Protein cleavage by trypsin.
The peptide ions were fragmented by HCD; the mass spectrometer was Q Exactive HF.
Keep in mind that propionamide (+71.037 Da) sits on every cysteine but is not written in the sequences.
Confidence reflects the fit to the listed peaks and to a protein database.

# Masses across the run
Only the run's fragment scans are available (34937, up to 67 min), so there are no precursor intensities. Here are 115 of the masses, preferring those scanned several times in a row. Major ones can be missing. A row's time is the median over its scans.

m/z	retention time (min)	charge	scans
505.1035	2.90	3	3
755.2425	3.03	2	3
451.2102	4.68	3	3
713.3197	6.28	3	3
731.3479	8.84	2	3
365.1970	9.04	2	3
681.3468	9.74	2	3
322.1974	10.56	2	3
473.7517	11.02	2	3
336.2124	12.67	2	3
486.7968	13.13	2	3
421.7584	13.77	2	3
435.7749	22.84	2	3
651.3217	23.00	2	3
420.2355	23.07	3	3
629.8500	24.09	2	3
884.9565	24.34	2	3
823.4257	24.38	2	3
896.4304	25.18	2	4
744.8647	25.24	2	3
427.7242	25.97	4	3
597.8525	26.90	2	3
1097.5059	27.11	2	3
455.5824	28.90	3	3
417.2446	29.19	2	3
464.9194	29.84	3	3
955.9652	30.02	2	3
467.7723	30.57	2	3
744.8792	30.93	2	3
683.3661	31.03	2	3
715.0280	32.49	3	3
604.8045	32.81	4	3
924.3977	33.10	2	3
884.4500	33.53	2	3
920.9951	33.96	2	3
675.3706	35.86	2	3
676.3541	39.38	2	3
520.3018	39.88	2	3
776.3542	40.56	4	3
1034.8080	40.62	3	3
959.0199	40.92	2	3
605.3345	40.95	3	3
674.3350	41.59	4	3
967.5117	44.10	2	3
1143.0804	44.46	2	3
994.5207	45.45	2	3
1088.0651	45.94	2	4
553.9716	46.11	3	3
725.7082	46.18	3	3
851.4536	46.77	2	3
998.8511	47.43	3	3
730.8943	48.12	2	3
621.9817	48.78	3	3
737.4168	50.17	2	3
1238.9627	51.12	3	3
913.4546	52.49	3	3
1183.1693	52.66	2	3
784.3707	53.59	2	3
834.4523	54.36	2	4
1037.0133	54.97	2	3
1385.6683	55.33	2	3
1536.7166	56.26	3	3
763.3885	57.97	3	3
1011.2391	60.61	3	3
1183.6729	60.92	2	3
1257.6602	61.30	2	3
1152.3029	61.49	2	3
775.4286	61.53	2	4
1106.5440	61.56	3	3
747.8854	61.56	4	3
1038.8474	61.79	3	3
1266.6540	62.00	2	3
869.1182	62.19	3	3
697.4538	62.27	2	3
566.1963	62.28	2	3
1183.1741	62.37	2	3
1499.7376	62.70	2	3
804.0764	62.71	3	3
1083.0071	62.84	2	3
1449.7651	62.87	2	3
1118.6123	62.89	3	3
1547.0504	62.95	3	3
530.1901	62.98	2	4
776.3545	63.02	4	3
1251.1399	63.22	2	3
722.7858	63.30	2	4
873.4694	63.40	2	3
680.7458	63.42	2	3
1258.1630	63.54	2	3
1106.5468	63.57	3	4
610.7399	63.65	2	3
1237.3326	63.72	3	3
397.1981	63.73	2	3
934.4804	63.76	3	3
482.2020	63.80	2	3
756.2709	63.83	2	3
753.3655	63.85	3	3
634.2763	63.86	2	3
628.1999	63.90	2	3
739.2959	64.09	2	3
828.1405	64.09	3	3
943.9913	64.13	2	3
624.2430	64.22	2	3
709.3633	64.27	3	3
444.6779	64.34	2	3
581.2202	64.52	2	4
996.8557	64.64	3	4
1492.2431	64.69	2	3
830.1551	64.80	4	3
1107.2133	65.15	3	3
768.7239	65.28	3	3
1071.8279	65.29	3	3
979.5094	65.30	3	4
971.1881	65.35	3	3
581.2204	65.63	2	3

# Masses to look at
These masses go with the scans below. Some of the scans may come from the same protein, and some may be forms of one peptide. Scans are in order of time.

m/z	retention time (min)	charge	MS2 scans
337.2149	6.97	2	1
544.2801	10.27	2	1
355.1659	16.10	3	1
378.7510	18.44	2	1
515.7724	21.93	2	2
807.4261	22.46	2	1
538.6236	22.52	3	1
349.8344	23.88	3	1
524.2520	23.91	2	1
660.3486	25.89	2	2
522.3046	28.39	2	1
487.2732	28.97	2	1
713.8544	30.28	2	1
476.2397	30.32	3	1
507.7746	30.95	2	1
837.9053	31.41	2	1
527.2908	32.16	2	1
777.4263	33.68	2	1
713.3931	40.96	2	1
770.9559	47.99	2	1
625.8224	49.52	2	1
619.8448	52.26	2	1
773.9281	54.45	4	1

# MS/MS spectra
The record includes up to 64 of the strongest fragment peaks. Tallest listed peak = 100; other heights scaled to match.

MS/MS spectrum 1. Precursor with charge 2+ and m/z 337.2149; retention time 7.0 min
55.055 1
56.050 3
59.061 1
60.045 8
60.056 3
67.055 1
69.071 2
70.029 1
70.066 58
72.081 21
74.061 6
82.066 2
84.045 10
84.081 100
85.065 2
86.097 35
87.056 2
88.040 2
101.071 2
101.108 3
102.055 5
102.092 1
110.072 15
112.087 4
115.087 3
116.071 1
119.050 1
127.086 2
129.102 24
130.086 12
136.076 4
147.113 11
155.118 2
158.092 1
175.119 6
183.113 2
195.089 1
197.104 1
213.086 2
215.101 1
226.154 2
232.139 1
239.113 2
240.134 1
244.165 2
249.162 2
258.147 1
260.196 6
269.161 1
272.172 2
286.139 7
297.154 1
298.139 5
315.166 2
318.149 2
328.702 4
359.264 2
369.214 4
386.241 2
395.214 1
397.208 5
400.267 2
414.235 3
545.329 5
Candidate sequences: {"VSGAVIK": 0.55, "VAGSVLK": 0.35}
Assigned peaks (best match): 147.113 [y1], 260.196 [y2], 359.264 [y3], 244.165 [y5 2+], 315.166 [b4], 414.235 [b5], 129.102 [y1-H2O], 130.086 [y1-NH3], 297.154 [b4-H2O], 386.241 [a5], 328.702 [prec-NH3 2+], 60.045 [Imm-S], 72.081 [Imm-V], 84.081 [Imm-K-NH3], 86.097 [Imm-L/I], 101.108 [Imm-K]

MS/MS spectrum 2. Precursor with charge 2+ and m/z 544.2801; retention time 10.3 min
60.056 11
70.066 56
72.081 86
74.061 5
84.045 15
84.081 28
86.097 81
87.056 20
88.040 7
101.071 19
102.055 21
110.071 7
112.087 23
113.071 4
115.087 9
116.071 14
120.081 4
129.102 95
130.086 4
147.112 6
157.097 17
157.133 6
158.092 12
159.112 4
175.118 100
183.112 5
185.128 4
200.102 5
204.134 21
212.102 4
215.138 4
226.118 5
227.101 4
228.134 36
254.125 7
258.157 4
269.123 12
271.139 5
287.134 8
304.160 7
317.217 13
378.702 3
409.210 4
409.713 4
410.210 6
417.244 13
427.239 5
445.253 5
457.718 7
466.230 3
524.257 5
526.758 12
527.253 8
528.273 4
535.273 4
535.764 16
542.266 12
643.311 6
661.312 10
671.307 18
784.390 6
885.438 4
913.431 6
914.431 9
Candidate sequences: {"QAALEDRER": 0.40, "ERQEQLER": 0.05}
Assigned peaks (best match): 175.118 [y1], 304.160 [y2], 409.210 [y6 2+], 200.102 [b2], 271.139 [b3], 784.390 [b7], 913.431 [b8], 158.092 [y1-NH3], 287.134 [y2-NH3], 101.071 [a1], 885.438 [a8], 535.273 [prec-H2O 2+], 535.764 [prec-NH3 2+], 84.045 [Imm-E-H2O], 86.097 [Imm-L/I], 88.040 [Imm-D], 102.055 [Imm-E], 112.087 [Imm-R-NH3], 409.713 [y6 2+ iso1]

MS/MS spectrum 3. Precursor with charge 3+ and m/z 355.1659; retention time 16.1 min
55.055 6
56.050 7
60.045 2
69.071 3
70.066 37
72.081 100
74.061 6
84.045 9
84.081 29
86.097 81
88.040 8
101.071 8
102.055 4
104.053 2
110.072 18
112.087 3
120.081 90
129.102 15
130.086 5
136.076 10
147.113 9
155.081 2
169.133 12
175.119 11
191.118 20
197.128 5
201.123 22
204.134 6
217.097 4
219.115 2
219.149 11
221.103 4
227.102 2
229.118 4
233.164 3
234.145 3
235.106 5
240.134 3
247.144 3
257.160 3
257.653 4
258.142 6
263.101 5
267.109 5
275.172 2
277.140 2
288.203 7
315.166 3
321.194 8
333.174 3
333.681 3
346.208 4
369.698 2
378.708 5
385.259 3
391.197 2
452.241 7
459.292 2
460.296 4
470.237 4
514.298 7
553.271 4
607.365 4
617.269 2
Candidate sequences: {"AFDLM[+15.9949]HEGK": 0.99}
Assigned peaks: 147.113 [y1], 74.061 [y1 2+], 204.134 [y2], 333.174 [y3], 470.237 [y4], 617.269 [y5], 219.115 [b2], 129.102 [y1-H2O], 130.086 [y1-NH3], 315.166 [y3-H2O], 553.271 [y5-CH4SO], 191.118 [a2], 84.045 [Imm-E-H2O], 84.081 [Imm-K-NH3], 86.097 [Imm-L/I], 88.040 [Imm-D], 102.055 [Imm-E], 104.053 [Imm-M], 110.072 [Imm-H], 120.081 [Imm-F]

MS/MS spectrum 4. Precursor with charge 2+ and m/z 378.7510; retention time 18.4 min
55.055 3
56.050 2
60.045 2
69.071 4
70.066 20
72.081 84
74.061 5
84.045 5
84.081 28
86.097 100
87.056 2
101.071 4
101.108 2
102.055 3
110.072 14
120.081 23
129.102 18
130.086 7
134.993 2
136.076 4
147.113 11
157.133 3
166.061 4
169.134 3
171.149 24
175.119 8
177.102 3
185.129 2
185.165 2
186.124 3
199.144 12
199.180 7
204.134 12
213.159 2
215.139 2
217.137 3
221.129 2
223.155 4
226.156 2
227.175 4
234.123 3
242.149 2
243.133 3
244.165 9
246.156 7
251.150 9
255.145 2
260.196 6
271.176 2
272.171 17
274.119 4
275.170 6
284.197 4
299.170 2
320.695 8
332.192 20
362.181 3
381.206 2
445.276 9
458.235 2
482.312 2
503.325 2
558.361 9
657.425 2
Candidate sequences: {"VVIIGAGK": 0.90}
Assigned peaks: 147.113 [y1], 204.134 [y2], 275.170 [y3], 332.192 [y4], 445.276 [y5], 558.361 [y6], 657.425 [y7], 199.144 [b2], 129.102 [y1-H2O], 130.086 [y1-NH3], 186.124 [y2-H2O], 171.149 [a2], 185.165 [VI-CO internal], 199.180 [II-CO internal], 213.159 [VI internal], 227.175 [II internal], 242.149 [IGA internal], 284.197 [IIG internal], 299.170 [IGAG internal], 72.081 [Imm-V], 84.081 [Imm-K-NH3], 86.097 [Imm-L/I], 101.108 [Imm-K]

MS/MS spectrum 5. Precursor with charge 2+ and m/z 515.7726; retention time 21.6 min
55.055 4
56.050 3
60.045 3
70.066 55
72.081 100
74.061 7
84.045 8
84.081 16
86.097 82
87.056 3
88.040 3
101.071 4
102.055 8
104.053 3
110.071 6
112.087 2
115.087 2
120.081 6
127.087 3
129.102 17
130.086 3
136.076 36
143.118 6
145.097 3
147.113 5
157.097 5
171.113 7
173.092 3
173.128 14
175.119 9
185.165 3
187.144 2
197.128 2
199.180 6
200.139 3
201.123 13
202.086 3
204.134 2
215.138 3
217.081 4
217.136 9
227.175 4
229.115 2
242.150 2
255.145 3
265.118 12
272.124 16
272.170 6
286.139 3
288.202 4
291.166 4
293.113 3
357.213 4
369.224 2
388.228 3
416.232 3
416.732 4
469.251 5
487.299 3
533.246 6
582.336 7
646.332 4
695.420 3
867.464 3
Candidate sequences: {"VGDLLNM[+15.9949]PR": 0.99}
Assigned peaks: 175.119 [y1], 272.170 [y2], 533.246 [y4], 646.332 [y5], 157.097 [b2], 272.124 [b3], 255.145 [y2-NH3], 469.251 [y4-CH4SO], 582.336 [y5-CH4SO], 695.420 [y6-CH4SO], 867.464 [y8-CH4SO], 129.102 [a2], 199.180 [LL-CO internal], 227.175 [LL internal], 286.139 [GDL internal], 70.066 [Imm-P], 72.081 [Imm-V], 86.097 [Imm-L/I], 87.056 [Imm-N], 88.040 [Imm-D], 104.053 [Imm-M], 112.087 [Imm-R-NH3]

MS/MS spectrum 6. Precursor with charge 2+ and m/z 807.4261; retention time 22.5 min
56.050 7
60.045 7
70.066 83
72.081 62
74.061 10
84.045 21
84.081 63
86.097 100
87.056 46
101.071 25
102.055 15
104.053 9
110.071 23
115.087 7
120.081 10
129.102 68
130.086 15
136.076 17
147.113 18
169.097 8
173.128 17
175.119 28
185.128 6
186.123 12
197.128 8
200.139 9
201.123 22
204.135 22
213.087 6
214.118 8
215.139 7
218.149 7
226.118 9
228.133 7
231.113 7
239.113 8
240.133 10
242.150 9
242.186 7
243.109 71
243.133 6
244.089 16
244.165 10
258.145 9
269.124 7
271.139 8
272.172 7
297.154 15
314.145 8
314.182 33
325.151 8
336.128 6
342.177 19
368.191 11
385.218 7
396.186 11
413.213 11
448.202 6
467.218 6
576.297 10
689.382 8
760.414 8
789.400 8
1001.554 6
Candidate sequences: {"AGNVAAEGAIALKEDGK": 0.99}
Assigned peaks: 147.113 [y1], 204.135 [y2], 448.202 [y4], 576.297 [y5], 689.382 [y6], 760.414 [y7], 1001.554 [y10], 243.109 [b3], 342.177 [b4], 413.213 [b5], 129.102 [y1-H2O], 130.086 [y1-NH3], 186.123 [y2-H2O], 325.151 [b4-NH3], 396.186 [b5-NH3], 467.218 [b6-NH3], 101.071 [a2], 314.182 [a4], 385.218 [a5], 242.150 [VAA internal], 271.139 [GNV internal], 72.081 [Imm-V], 84.045 [Imm-E-H2O], 84.081 [Imm-K-NH3], 86.097 [Imm-L/I], 87.056 [Imm-N], 102.055 [Imm-E]

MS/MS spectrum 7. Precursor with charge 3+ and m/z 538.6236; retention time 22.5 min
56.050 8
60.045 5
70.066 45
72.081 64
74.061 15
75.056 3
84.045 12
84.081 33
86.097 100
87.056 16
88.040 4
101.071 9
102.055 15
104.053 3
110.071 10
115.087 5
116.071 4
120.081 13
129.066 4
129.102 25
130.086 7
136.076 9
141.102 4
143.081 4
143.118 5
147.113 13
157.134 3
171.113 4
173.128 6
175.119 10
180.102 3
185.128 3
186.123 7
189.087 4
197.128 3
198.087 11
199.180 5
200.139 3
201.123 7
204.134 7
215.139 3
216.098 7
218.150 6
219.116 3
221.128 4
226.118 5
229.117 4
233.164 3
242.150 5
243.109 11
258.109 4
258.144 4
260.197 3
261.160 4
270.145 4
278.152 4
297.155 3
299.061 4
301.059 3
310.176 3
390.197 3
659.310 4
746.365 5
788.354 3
The same neutral mass as scan 6, at another charge and at about the same time. Shared peaks include that scan's b3, y1 and y2.
Candidate sequences: {"AGNVAAEGAIALKEDGK": 0.80}
Assigned peaks: 147.113 [y1], 74.061 [y1 2+], 204.134 [y2], 129.066 [b2], 243.109 [b3], 129.102 [y1-H2O], 130.086 [y1-NH3], 186.123 [y2-H2O], 101.071 [a2], 242.150 [VAA internal], 258.109 [AEG internal], 72.081 [Imm-V], 84.045 [Imm-E-H2O], 84.081 [Imm-K-NH3], 86.097 [Imm-L/I], 87.056 [Imm-N], 88.040 [Imm-D], 102.055 [Imm-E]

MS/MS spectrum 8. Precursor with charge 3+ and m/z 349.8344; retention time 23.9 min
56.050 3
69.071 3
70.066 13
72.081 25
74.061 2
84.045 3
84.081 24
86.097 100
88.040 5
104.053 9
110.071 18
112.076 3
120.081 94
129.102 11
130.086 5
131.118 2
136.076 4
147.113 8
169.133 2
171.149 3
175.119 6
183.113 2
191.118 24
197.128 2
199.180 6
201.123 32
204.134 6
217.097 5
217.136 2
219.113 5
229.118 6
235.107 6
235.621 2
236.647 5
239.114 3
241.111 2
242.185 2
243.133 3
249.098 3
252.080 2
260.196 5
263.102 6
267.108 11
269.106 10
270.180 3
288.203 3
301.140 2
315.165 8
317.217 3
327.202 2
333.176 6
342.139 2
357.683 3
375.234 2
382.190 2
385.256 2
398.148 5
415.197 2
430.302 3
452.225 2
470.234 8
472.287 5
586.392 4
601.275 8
Compared with scan 3, the neutral mass is about 15.99 Da lighter. Shared peaks include scan 3's b2, y1, y1 2+, y2, y3 and y4. Moved by the same mass: scan 3's y5 to 601.275.
Candidate sequences: {"AFDLMHEGK": 0.99}
Assigned peaks: 147.113 [y1], 74.061 [y1 2+], 204.134 [y2], 333.176 [y3], 470.234 [y4], 235.621 [y4 2+], 601.275 [y5], 301.140 [y5 2+], 357.683 [y6 2+], 415.197 [y7 2+], 219.113 [b2], 129.102 [y1-H2O], 130.086 [y1-NH3], 315.165 [y3-H2O], 452.225 [y4-H2O], 191.118 [a2], 201.123 [DL-CO internal], 229.118 [DL internal], 235.107 [FD-CO internal], 239.114 [HE-CO internal], 241.111 [MH-CO internal], 249.098 [HE-H2O internal], 263.102 [FD internal], 267.108 [HE internal], 269.106 [MH internal], 382.190 [LMH internal], 398.148 [MHE internal], 84.045 [Imm-E-H2O], 84.081 [Imm-K-NH3], 86.097 [Imm-L/I], 88.040 [Imm-D], 104.053 [Imm-M], 110.071 [Imm-H], 120.081 [Imm-F]

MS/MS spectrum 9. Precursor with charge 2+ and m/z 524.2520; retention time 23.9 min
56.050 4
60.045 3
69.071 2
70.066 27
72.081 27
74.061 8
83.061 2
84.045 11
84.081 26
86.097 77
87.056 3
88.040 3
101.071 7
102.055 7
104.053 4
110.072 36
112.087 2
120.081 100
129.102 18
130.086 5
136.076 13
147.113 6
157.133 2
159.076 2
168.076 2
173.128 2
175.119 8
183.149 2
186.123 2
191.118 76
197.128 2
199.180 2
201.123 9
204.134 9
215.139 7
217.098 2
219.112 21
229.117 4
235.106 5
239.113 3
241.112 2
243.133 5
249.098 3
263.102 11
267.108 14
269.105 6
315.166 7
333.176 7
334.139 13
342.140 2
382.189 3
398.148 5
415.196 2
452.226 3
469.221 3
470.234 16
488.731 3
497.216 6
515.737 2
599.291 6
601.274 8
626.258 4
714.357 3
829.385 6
The same neutral mass as scan 8, in a different charge state and at about the same time. The peaks in common include scan 8's b2, y1, y2, y3, y4, y5 and y7 2+.
Candidate sequences: {"AFDLMHEGK": 0.99}
Assigned peaks: 147.113 [y1], 204.134 [y2], 333.176 [y3], 470.234 [y4], 601.274 [y5], 714.357 [y6], 829.385 [y7], 415.196 [y7 2+], 488.731 [y8 2+], 219.112 [b2], 334.139 [b3], 129.102 [y1-H2O], 130.086 [y1-NH3], 186.123 [y2-H2O], 315.166 [y3-H2O], 452.226 [y4-H2O], 191.118 [a2], 515.737 [prec-NH3 2+], 201.123 [DL-CO internal], 229.117 [DL internal], 235.106 [FD-CO internal], 239.113 [HE-CO internal], 241.112 [MH-CO internal], 249.098 [HE-H2O internal], 263.102 [FD internal], 267.108 [HE internal], 269.105 [MH internal], 382.189 [LMH internal], 398.148 [MHE internal], 497.216 [DLMH internal], 84.045 [Imm-E-H2O], 84.081 [Imm-K-NH3], 86.097 [Imm-L/I], 88.040 [Imm-D], 102.055 [Imm-E], 104.053 [Imm-M], 110.072 [Imm-H], 120.081 [Imm-F]

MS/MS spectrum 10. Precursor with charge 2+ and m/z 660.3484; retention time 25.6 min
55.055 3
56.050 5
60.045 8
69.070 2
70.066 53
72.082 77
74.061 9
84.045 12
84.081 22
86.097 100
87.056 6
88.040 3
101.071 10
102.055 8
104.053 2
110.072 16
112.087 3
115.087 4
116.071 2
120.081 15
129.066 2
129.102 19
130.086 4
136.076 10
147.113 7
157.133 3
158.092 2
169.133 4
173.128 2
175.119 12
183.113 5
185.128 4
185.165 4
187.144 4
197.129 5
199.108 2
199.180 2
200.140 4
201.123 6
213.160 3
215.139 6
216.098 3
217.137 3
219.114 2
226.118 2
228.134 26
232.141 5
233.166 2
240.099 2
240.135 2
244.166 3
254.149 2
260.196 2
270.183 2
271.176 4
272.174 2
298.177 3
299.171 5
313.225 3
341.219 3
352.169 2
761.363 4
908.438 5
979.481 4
Candidate sequences: {"AGVIAFTGAYHGR": 0.99}
Assigned peaks: 175.119 [y1], 232.141 [y2], 761.363 [y7], 908.438 [y8], 979.481 [y9], 129.066 [b2], 228.134 [b3], 341.219 [b4], 158.092 [y1-NH3], 352.169 [y3-NH3], 101.071 [a2], 200.140 [a3], 313.225 [a4], 157.133 [IA-CO internal], 185.128 [IA internal], 185.165 [VI-CO internal], 213.160 [VI internal], 219.114 [AF internal], 270.183 [GVI internal], 72.082 [Imm-V], 74.061 [Imm-T], 86.097 [Imm-L/I], 110.072 [Imm-H], 112.087 [Imm-R-NH3], 120.081 [Imm-F], 136.076 [Imm-Y]

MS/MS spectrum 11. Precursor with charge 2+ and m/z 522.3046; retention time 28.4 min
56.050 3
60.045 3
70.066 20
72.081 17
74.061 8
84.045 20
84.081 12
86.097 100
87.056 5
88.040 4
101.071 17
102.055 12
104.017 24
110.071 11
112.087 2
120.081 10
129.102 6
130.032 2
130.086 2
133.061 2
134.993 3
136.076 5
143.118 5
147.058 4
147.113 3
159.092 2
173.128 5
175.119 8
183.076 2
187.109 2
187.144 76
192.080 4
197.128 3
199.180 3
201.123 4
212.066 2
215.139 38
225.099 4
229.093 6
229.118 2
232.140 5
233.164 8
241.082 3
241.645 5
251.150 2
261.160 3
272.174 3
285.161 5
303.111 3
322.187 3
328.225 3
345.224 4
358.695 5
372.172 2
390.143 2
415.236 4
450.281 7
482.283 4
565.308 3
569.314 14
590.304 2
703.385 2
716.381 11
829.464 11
Candidate sequences: {"TILEQNLGR": 0.90}
Assigned peaks: 175.119 [y1], 232.140 [y2], 345.224 [y3], 716.381 [y6], 358.695 [y6 2+], 829.464 [y7], 415.236 [y7 2+], 215.139 [b2], 328.225 [b3], 197.128 [b2-H2O], 74.061 [a1], 187.144 [a2], 84.045 [Imm-E-H2O], 86.097 [Imm-L/I], 87.056 [Imm-N], 101.071 [Imm-Q], 102.055 [Imm-E], 112.087 [Imm-R-NH3]

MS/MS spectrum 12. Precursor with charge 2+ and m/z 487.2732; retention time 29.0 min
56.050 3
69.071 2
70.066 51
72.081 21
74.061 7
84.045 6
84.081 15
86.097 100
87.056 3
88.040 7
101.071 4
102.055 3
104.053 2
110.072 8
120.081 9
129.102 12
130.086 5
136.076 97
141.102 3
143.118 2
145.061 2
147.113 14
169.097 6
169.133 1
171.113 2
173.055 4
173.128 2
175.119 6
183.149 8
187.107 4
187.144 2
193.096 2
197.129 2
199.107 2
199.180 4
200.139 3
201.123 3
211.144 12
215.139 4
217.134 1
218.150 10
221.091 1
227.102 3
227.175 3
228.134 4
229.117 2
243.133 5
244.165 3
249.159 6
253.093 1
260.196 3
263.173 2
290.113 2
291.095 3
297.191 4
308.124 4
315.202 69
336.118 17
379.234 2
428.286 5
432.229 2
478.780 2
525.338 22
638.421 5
Candidate sequences: {"DGYIPLPAK": 0.99}
Assigned peaks: 147.113 [y1], 218.150 [y2], 315.202 [y3], 428.286 [y4], 525.338 [y5], 263.173 [y5 2+], 638.421 [y6], 173.055 [b2], 336.118 [b3], 129.102 [y1-H2O], 130.086 [y1-NH3], 200.139 [y2-H2O], 201.123 [y2-NH3], 297.191 [y3-H2O], 88.040 [a1], 145.061 [a2], 308.124 [a3], 141.102 [PA-CO internal], 169.097 [PA internal], 183.149 [IP-CO internal], 193.096 [GY-CO internal], 211.144 [IP internal], 221.091 [GY internal], 379.234 [PLPA internal], 70.066 [Imm-P], 84.081 [Imm-K-NH3], 86.097 [Imm-L/I], 136.076 [Imm-Y]

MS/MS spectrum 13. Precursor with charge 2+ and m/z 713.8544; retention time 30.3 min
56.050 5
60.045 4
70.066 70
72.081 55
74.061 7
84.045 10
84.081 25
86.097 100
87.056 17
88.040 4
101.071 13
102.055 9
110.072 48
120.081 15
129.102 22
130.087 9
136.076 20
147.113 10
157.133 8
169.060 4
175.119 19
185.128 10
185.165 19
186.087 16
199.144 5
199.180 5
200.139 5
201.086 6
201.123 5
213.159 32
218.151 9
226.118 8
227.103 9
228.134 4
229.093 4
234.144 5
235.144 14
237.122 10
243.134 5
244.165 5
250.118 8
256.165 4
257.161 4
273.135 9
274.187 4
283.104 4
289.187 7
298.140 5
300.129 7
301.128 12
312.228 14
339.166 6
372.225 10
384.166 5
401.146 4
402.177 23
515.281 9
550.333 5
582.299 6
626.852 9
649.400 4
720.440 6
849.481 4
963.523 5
Candidate sequences: {"ANNYNEAVYLVR picked at isotope +1": 0.90}
Assigned peaks: 175.119 [y1], 274.187 [y2], 550.333 [y4], 649.400 [y5], 720.440 [y6], 849.481 [y7], 963.523 [y8], 186.087 [b2], 300.129 [b3], 257.161 [y2-NH3], 169.060 [b2-NH3], 283.104 [b3-NH3], 72.081 [Imm-V], 84.045 [Imm-E-H2O], 86.097 [Imm-L/I], 87.056 [Imm-N], 102.055 [Imm-E], 136.076 [Imm-Y]

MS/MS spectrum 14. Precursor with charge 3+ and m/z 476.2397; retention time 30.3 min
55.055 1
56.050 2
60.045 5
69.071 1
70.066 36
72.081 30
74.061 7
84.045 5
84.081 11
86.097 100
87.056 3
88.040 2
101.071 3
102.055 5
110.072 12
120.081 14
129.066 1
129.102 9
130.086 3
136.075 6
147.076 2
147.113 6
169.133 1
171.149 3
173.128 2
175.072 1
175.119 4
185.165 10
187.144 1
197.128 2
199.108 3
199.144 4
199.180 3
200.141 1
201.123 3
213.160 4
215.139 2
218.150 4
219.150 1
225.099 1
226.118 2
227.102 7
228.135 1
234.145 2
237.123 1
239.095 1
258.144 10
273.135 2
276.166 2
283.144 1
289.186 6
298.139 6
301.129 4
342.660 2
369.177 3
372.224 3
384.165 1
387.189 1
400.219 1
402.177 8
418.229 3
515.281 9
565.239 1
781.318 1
Candidate sequences: {"TYHYFSLPEAAK": 0.99}
Assigned peaks: 147.113 [y1], 74.061 [y1 2+], 218.150 [y2], 289.186 [y3], 418.229 [y4], 515.281 [y5], 258.144 [y5 2+], 402.177 [b3], 565.239 [b4], 129.102 [y1-H2O], 130.086 [y1-NH3], 200.141 [y2-H2O], 201.123 [y2-NH3], 400.219 [y4-H2O], 384.165 [b3-H2O], 237.123 [a2], 199.108 [PE-CO internal], 227.102 [PE internal], 273.135 [YH-CO internal], 298.139 [PEA internal], 301.129 [YH internal], 369.177 [PEAA internal], 60.045 [Imm-S], 70.066 [Imm-P], 84.045 [Imm-E-H2O], 84.081 [Imm-K-NH3], 86.097 [Imm-L/I], 102.055 [Imm-E], 110.072 [Imm-H], 120.081 [Imm-F], 136.075 [Imm-Y]

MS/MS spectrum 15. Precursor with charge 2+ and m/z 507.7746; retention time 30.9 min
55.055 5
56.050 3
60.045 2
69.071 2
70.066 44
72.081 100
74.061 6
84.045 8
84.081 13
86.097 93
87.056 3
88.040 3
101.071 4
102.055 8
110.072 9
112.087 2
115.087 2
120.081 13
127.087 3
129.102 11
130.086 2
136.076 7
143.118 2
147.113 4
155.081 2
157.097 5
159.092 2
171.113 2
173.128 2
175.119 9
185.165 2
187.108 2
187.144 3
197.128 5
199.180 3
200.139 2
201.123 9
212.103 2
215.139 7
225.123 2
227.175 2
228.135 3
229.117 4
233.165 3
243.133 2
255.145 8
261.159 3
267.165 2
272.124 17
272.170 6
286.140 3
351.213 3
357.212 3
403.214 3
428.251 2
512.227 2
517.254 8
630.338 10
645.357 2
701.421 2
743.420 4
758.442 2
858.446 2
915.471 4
Relative to scan 5, this peptide measures about 16.00 Da lighter. Shared peaks include that scan's b2, b3, y1 and y2. Shifted by that mass: that scan's y4 to 517.254, y5 to 630.338.
Candidate sequences: {"VGDLLNMPR": 0.99}
Assigned peaks: 175.119 [y1], 272.170 [y2], 403.214 [y3], 517.254 [y4], 630.338 [y5], 743.420 [y6], 858.446 [y7], 915.471 [y8], 157.097 [b2], 272.124 [b3], 255.145 [y2-NH3], 129.102 [a2], 199.180 [LL-CO internal], 200.139 [LN-CO internal], 201.123 [DL-CO internal], 227.175 [LL internal], 228.135 [LN internal], 229.117 [DL internal], 286.140 [GDL internal], 70.066 [Imm-P], 72.081 [Imm-V], 86.097 [Imm-L/I], 87.056 [Imm-N], 88.040 [Imm-D], 112.087 [Imm-R-NH3]

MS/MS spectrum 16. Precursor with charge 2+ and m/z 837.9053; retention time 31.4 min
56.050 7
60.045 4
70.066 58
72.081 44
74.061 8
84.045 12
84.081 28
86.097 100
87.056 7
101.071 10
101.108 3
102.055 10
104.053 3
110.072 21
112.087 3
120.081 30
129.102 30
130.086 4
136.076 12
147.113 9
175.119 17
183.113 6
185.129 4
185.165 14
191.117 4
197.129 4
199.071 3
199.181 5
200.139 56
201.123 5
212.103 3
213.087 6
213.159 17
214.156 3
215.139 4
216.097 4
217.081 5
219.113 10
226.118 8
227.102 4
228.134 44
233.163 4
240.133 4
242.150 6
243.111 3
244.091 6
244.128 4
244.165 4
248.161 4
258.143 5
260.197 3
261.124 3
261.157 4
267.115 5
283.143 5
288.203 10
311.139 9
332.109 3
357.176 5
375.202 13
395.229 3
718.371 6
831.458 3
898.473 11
Candidate sequences: {"NIFASEDPEQNAALR": 0.90}
Assigned peaks: 175.119 [y1], 288.203 [y2], 898.473 [y8], 228.134 [b2], 375.202 [b3], 87.056 [a1], 200.139 [a2], 185.129 [AL internal], 191.117 [FA-CO internal], 199.071 [SE-H2O internal], 213.087 [DP internal], 217.081 [SE internal], 219.113 [FA internal], 227.102 [PE internal], 233.163 [IF-CO internal], 243.111 [QN internal], 261.157 [IF internal], 332.109 [SED internal], 60.045 [Imm-S], 70.066 [Imm-P], 84.045 [Imm-E-H2O], 86.097 [Imm-L/I], 101.071 [Imm-Q], 102.055 [Imm-E], 112.087 [Imm-R-NH3], 120.081 [Imm-F]

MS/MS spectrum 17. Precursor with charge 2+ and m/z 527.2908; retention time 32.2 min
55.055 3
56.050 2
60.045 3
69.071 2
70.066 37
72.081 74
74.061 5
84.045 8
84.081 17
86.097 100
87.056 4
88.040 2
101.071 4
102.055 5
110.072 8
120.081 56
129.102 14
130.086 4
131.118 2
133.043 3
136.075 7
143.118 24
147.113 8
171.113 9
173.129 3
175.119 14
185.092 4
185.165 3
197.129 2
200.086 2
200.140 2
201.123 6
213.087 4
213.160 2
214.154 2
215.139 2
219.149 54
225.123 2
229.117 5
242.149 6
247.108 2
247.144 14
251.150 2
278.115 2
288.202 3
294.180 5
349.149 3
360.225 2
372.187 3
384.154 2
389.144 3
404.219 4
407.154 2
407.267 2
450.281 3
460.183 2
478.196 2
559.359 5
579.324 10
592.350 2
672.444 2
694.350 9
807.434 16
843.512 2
Candidate sequences: {"FVIDM[+15.9949]ATLK": 0.85}
Assigned peaks: 147.113 [y1], 579.324 [y5], 694.350 [y6], 807.434 [y7], 404.219 [y7 2+], 247.144 [b2], 360.225 [b3], 129.102 [y1-H2O], 130.086 [y1-NH3], 219.149 [a2], 185.165 [VI-CO internal], 197.129 [TL-H2O internal], 213.160 [VI internal], 215.139 [TL internal], 72.081 [Imm-V], 74.061 [Imm-T], 84.081 [Imm-K-NH3], 86.097 [Imm-L/I], 88.040 [Imm-D], 120.081 [Imm-F]

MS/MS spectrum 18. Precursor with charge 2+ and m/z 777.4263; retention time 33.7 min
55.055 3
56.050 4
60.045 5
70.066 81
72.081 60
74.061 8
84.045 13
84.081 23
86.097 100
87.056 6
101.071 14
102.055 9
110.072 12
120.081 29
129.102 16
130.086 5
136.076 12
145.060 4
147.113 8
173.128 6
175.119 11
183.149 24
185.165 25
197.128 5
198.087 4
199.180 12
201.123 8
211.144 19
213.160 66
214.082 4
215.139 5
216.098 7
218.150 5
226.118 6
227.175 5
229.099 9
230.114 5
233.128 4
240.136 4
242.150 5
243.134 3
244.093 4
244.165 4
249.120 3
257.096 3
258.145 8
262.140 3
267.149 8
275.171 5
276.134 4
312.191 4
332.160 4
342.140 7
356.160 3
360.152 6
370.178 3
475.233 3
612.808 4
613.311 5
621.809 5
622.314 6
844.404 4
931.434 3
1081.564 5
Candidate sequences: {"VLVPLTSPDEQLDK": 0.90}
Assigned peaks: 147.113 [y1], 262.140 [y2], 844.404 [y7], 931.434 [y8], 621.809 [y11 2+], 213.160 [b2], 129.102 [y1-H2O], 130.086 [y1-NH3], 612.808 [y11-H2O 2+], 185.165 [a2], 183.149 [PL-CO internal], 197.128 [VP internal], 211.144 [PL internal], 215.139 [LT internal], 242.150 [QL internal], 312.191 [PLT internal], 60.045 [Imm-S], 70.066 [Imm-P], 72.081 [Imm-V], 74.061 [Imm-T], 84.045 [Imm-E-H2O], 84.081 [Imm-K-NH3], 86.097 [Imm-L/I], 101.071 [Imm-Q], 102.055 [Imm-E], 613.311 [y11-H2O 2+ iso1], 622.314 [y11 2+ iso1]

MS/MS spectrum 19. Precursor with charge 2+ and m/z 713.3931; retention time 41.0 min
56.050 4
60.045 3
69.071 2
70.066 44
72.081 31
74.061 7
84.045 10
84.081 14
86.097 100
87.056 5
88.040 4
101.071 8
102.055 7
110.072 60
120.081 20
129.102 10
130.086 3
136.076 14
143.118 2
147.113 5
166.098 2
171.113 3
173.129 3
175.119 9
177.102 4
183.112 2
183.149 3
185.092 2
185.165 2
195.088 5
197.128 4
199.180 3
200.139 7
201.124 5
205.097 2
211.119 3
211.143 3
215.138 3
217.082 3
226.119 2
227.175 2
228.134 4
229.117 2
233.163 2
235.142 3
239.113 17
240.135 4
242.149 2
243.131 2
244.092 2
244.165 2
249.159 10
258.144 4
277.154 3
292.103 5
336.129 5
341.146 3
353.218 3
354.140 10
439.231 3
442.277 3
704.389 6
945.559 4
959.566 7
Candidate sequences: {"HTDLPISIGFGIR": 0.90}
Assigned peaks: 175.119 [y1], 959.566 [y9], 239.113 [b2], 354.140 [b3], 336.129 [b3-H2O], 211.119 [a2], 704.389 [prec-H2O 2+], 143.118 [IG-CO internal], 171.113 [IG internal], 173.129 [IS-CO internal], 177.102 [GF-CO internal], 183.112 [IS-H2O internal], 183.149 [LP-CO internal], 201.124 [IS internal], 205.097 [GF internal], 211.143 [LP internal], 217.082 [TD internal], 229.117 [DL internal], 240.135 [SIG-H2O internal], 258.144 [SIG internal], 60.045 [Imm-S], 70.066 [Imm-P], 74.061 [Imm-T], 86.097 [Imm-L/I], 88.040 [Imm-D], 110.072 [Imm-H], 120.081 [Imm-F]

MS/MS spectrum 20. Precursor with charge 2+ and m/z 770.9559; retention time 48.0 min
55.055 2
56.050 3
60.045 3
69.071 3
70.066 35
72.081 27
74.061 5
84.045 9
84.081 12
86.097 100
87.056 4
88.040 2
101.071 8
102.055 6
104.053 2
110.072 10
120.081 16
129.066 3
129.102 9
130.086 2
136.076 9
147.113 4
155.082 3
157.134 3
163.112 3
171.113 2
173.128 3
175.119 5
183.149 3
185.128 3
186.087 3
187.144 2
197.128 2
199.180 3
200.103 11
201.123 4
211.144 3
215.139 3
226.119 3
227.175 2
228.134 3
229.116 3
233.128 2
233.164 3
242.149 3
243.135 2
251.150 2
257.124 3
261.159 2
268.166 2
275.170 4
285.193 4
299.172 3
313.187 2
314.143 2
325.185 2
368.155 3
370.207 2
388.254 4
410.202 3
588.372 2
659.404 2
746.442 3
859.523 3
Candidate sequences: {"AGAINAALLSASILGAK": 0.99}
Assigned peaks: 147.113 [y1], 275.170 [y3], 388.254 [y4], 588.372 [y6], 659.404 [y7], 746.442 [y8], 859.523 [y9], 129.066 [b2], 200.103 [b3], 313.187 [b4], 129.102 [y1-H2O], 130.086 [y1-NH3], 201.123 [y2-NH3], 410.202 [b5-NH3], 101.071 [a2], 285.193 [a4], 242.149 [GAI internal], 257.124 [NAA internal], 299.172 [AIN internal], 370.207 [AINA internal], 60.045 [Imm-S], 84.081 [Imm-K-NH3], 86.097 [Imm-L/I], 87.056 [Imm-N]

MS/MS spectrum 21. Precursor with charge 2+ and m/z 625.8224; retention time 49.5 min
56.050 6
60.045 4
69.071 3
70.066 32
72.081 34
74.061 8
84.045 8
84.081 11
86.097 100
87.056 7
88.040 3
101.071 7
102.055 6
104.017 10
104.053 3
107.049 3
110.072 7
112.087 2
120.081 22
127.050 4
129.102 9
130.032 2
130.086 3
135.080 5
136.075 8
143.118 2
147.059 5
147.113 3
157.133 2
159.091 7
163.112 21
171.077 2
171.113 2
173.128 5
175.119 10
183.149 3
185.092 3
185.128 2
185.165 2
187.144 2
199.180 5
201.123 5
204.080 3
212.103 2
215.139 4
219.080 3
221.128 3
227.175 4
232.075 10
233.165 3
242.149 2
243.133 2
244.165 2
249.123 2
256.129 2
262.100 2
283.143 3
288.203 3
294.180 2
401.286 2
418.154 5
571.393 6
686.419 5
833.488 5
Candidate sequences: {"CGWFDAVILR": 0.99}
Assigned peaks: 175.119 [y1], 288.203 [y2], 401.286 [y3], 571.393 [y5], 686.419 [y6], 833.488 [y7], 232.075 [b2], 418.154 [b3], 147.059 [a1], 204.080 [a2], 143.118 [AV-CO internal], 171.113 [AV internal], 199.180 [IL-CO internal], 227.175 [IL internal], 72.081 [Imm-V], 86.097 [Imm-L/I], 88.040 [Imm-D], 112.087 [Imm-R-NH3], 120.081 [Imm-F], 159.091 [Imm-W]

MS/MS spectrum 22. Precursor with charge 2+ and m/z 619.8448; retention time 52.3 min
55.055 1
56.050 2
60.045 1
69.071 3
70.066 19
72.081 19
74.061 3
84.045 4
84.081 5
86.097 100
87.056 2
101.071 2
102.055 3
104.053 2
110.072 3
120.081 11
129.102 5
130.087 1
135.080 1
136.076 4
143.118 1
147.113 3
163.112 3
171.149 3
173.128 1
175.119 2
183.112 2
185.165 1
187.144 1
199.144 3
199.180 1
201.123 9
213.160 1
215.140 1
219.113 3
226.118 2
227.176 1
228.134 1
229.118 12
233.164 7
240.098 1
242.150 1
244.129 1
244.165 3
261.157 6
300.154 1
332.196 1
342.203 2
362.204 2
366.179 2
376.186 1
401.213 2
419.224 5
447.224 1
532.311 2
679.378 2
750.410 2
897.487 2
Candidate sequences: {"IDIFAFIGTNK": 0.99}
Assigned peaks: 147.113 [y1], 261.157 [y2], 362.204 [y3], 419.224 [y4], 532.311 [y5], 679.378 [y6], 750.410 [y7], 897.487 [y8], 229.118 [b2], 342.203 [b3], 129.102 [y1-H2O], 130.087 [y1-NH3], 244.129 [y2-NH3], 401.213 [y4-H2O], 201.123 [a2], 219.113 [FA internal], 332.196 [IFA internal], 366.179 [FAF internal], 376.186 [DIF internal], 447.224 [DIFA internal], 74.061 [Imm-T], 84.081 [Imm-K-NH3], 86.097 [Imm-L/I], 87.056 [Imm-N], 120.081 [Imm-F]

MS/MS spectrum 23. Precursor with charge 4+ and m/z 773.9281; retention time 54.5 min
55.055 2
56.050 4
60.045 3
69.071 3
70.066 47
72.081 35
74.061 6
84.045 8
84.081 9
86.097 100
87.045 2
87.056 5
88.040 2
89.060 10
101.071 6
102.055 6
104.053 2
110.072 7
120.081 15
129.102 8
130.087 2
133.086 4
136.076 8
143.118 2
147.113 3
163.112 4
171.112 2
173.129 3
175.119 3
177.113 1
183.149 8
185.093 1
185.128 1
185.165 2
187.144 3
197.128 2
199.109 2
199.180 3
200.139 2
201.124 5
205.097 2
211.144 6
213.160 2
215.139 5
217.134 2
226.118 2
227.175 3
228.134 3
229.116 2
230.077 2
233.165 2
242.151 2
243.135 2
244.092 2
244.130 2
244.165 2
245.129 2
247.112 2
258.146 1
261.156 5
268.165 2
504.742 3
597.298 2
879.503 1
Candidate sequences: {"YFRDEISPIITPIGLDPTHPFPLLVNK": 0.60}
Assigned peaks: 147.113 [y1], 74.061 [y1 2+], 261.156 [y2], 879.503 [y16 2+], 504.742 [b8 2+], 129.102 [y1-H2O], 130.087 [y1-NH3], 244.130 [y2-NH3], 143.118 [IG-CO internal], 171.112 [IG internal], 173.129 [IS-CO internal], 183.149 [PI-CO internal], 185.093 [SP internal], 185.165 [LV-CO internal], 187.144 [IT-CO internal], 197.128 [IT-H2O internal], 199.109 [TP internal], 199.180 [II-CO internal], 201.124 [IS internal], 211.144 [PI internal], 213.160 [LV internal], 215.139 [IT internal], 217.134 [PF-CO internal], 227.175 [II internal], 243.135 [EI internal], 245.129 [PF internal], 268.165 [PIG internal], 60.045 [Imm-S], 70.066 [Imm-P], 72.081 [Imm-V], 84.045 [Imm-E-H2O], 84.081 [Imm-K-NH3], 86.097 [Imm-L/I], 87.056 [Imm-N], 88.040 [Imm-D], 102.055 [Imm-E], 110.072 [Imm-H], 120.081 [Imm-F], 136.076 [Imm-Y]

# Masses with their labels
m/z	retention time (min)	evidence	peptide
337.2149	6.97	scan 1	VSGAVIK (uncertain)
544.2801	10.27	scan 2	QAALEDRER (only a guess)
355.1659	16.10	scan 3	AFDLM[+15.9949]HEGK
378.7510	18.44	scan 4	VVIIGAGK
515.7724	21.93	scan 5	VGDLLNM[+15.9949]PR
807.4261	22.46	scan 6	AGNVAAEGAIALKEDGK
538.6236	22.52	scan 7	AGNVAAEGAIALKEDGK (uncertain)
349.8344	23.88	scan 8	AFDLMHEGK
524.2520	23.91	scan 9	AFDLMHEGK
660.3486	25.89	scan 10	AGVIAFTGAYHGR
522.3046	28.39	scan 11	TILEQNLGR
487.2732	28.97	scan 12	DGYIPLPAK
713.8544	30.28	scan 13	ANNYNEAVYLVR picked at isotope +1
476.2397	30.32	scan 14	TYHYFSLPEAAK
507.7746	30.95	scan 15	VGDLLNMPR
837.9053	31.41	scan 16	NIFASEDPEQNAALR
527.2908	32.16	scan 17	FVIDM[+15.9949]ATLK
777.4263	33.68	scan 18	VLVPLTSPDEQLDK
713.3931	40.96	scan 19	HTDLPISIGFGIR
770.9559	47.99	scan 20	AGAINAALLSASILGAK
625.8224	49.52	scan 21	CGWFDAVILR
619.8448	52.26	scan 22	IDIFAFIGTNK
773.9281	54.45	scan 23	YFRDEISPIITPIGLDPTHPFPLLVNK (uncertain)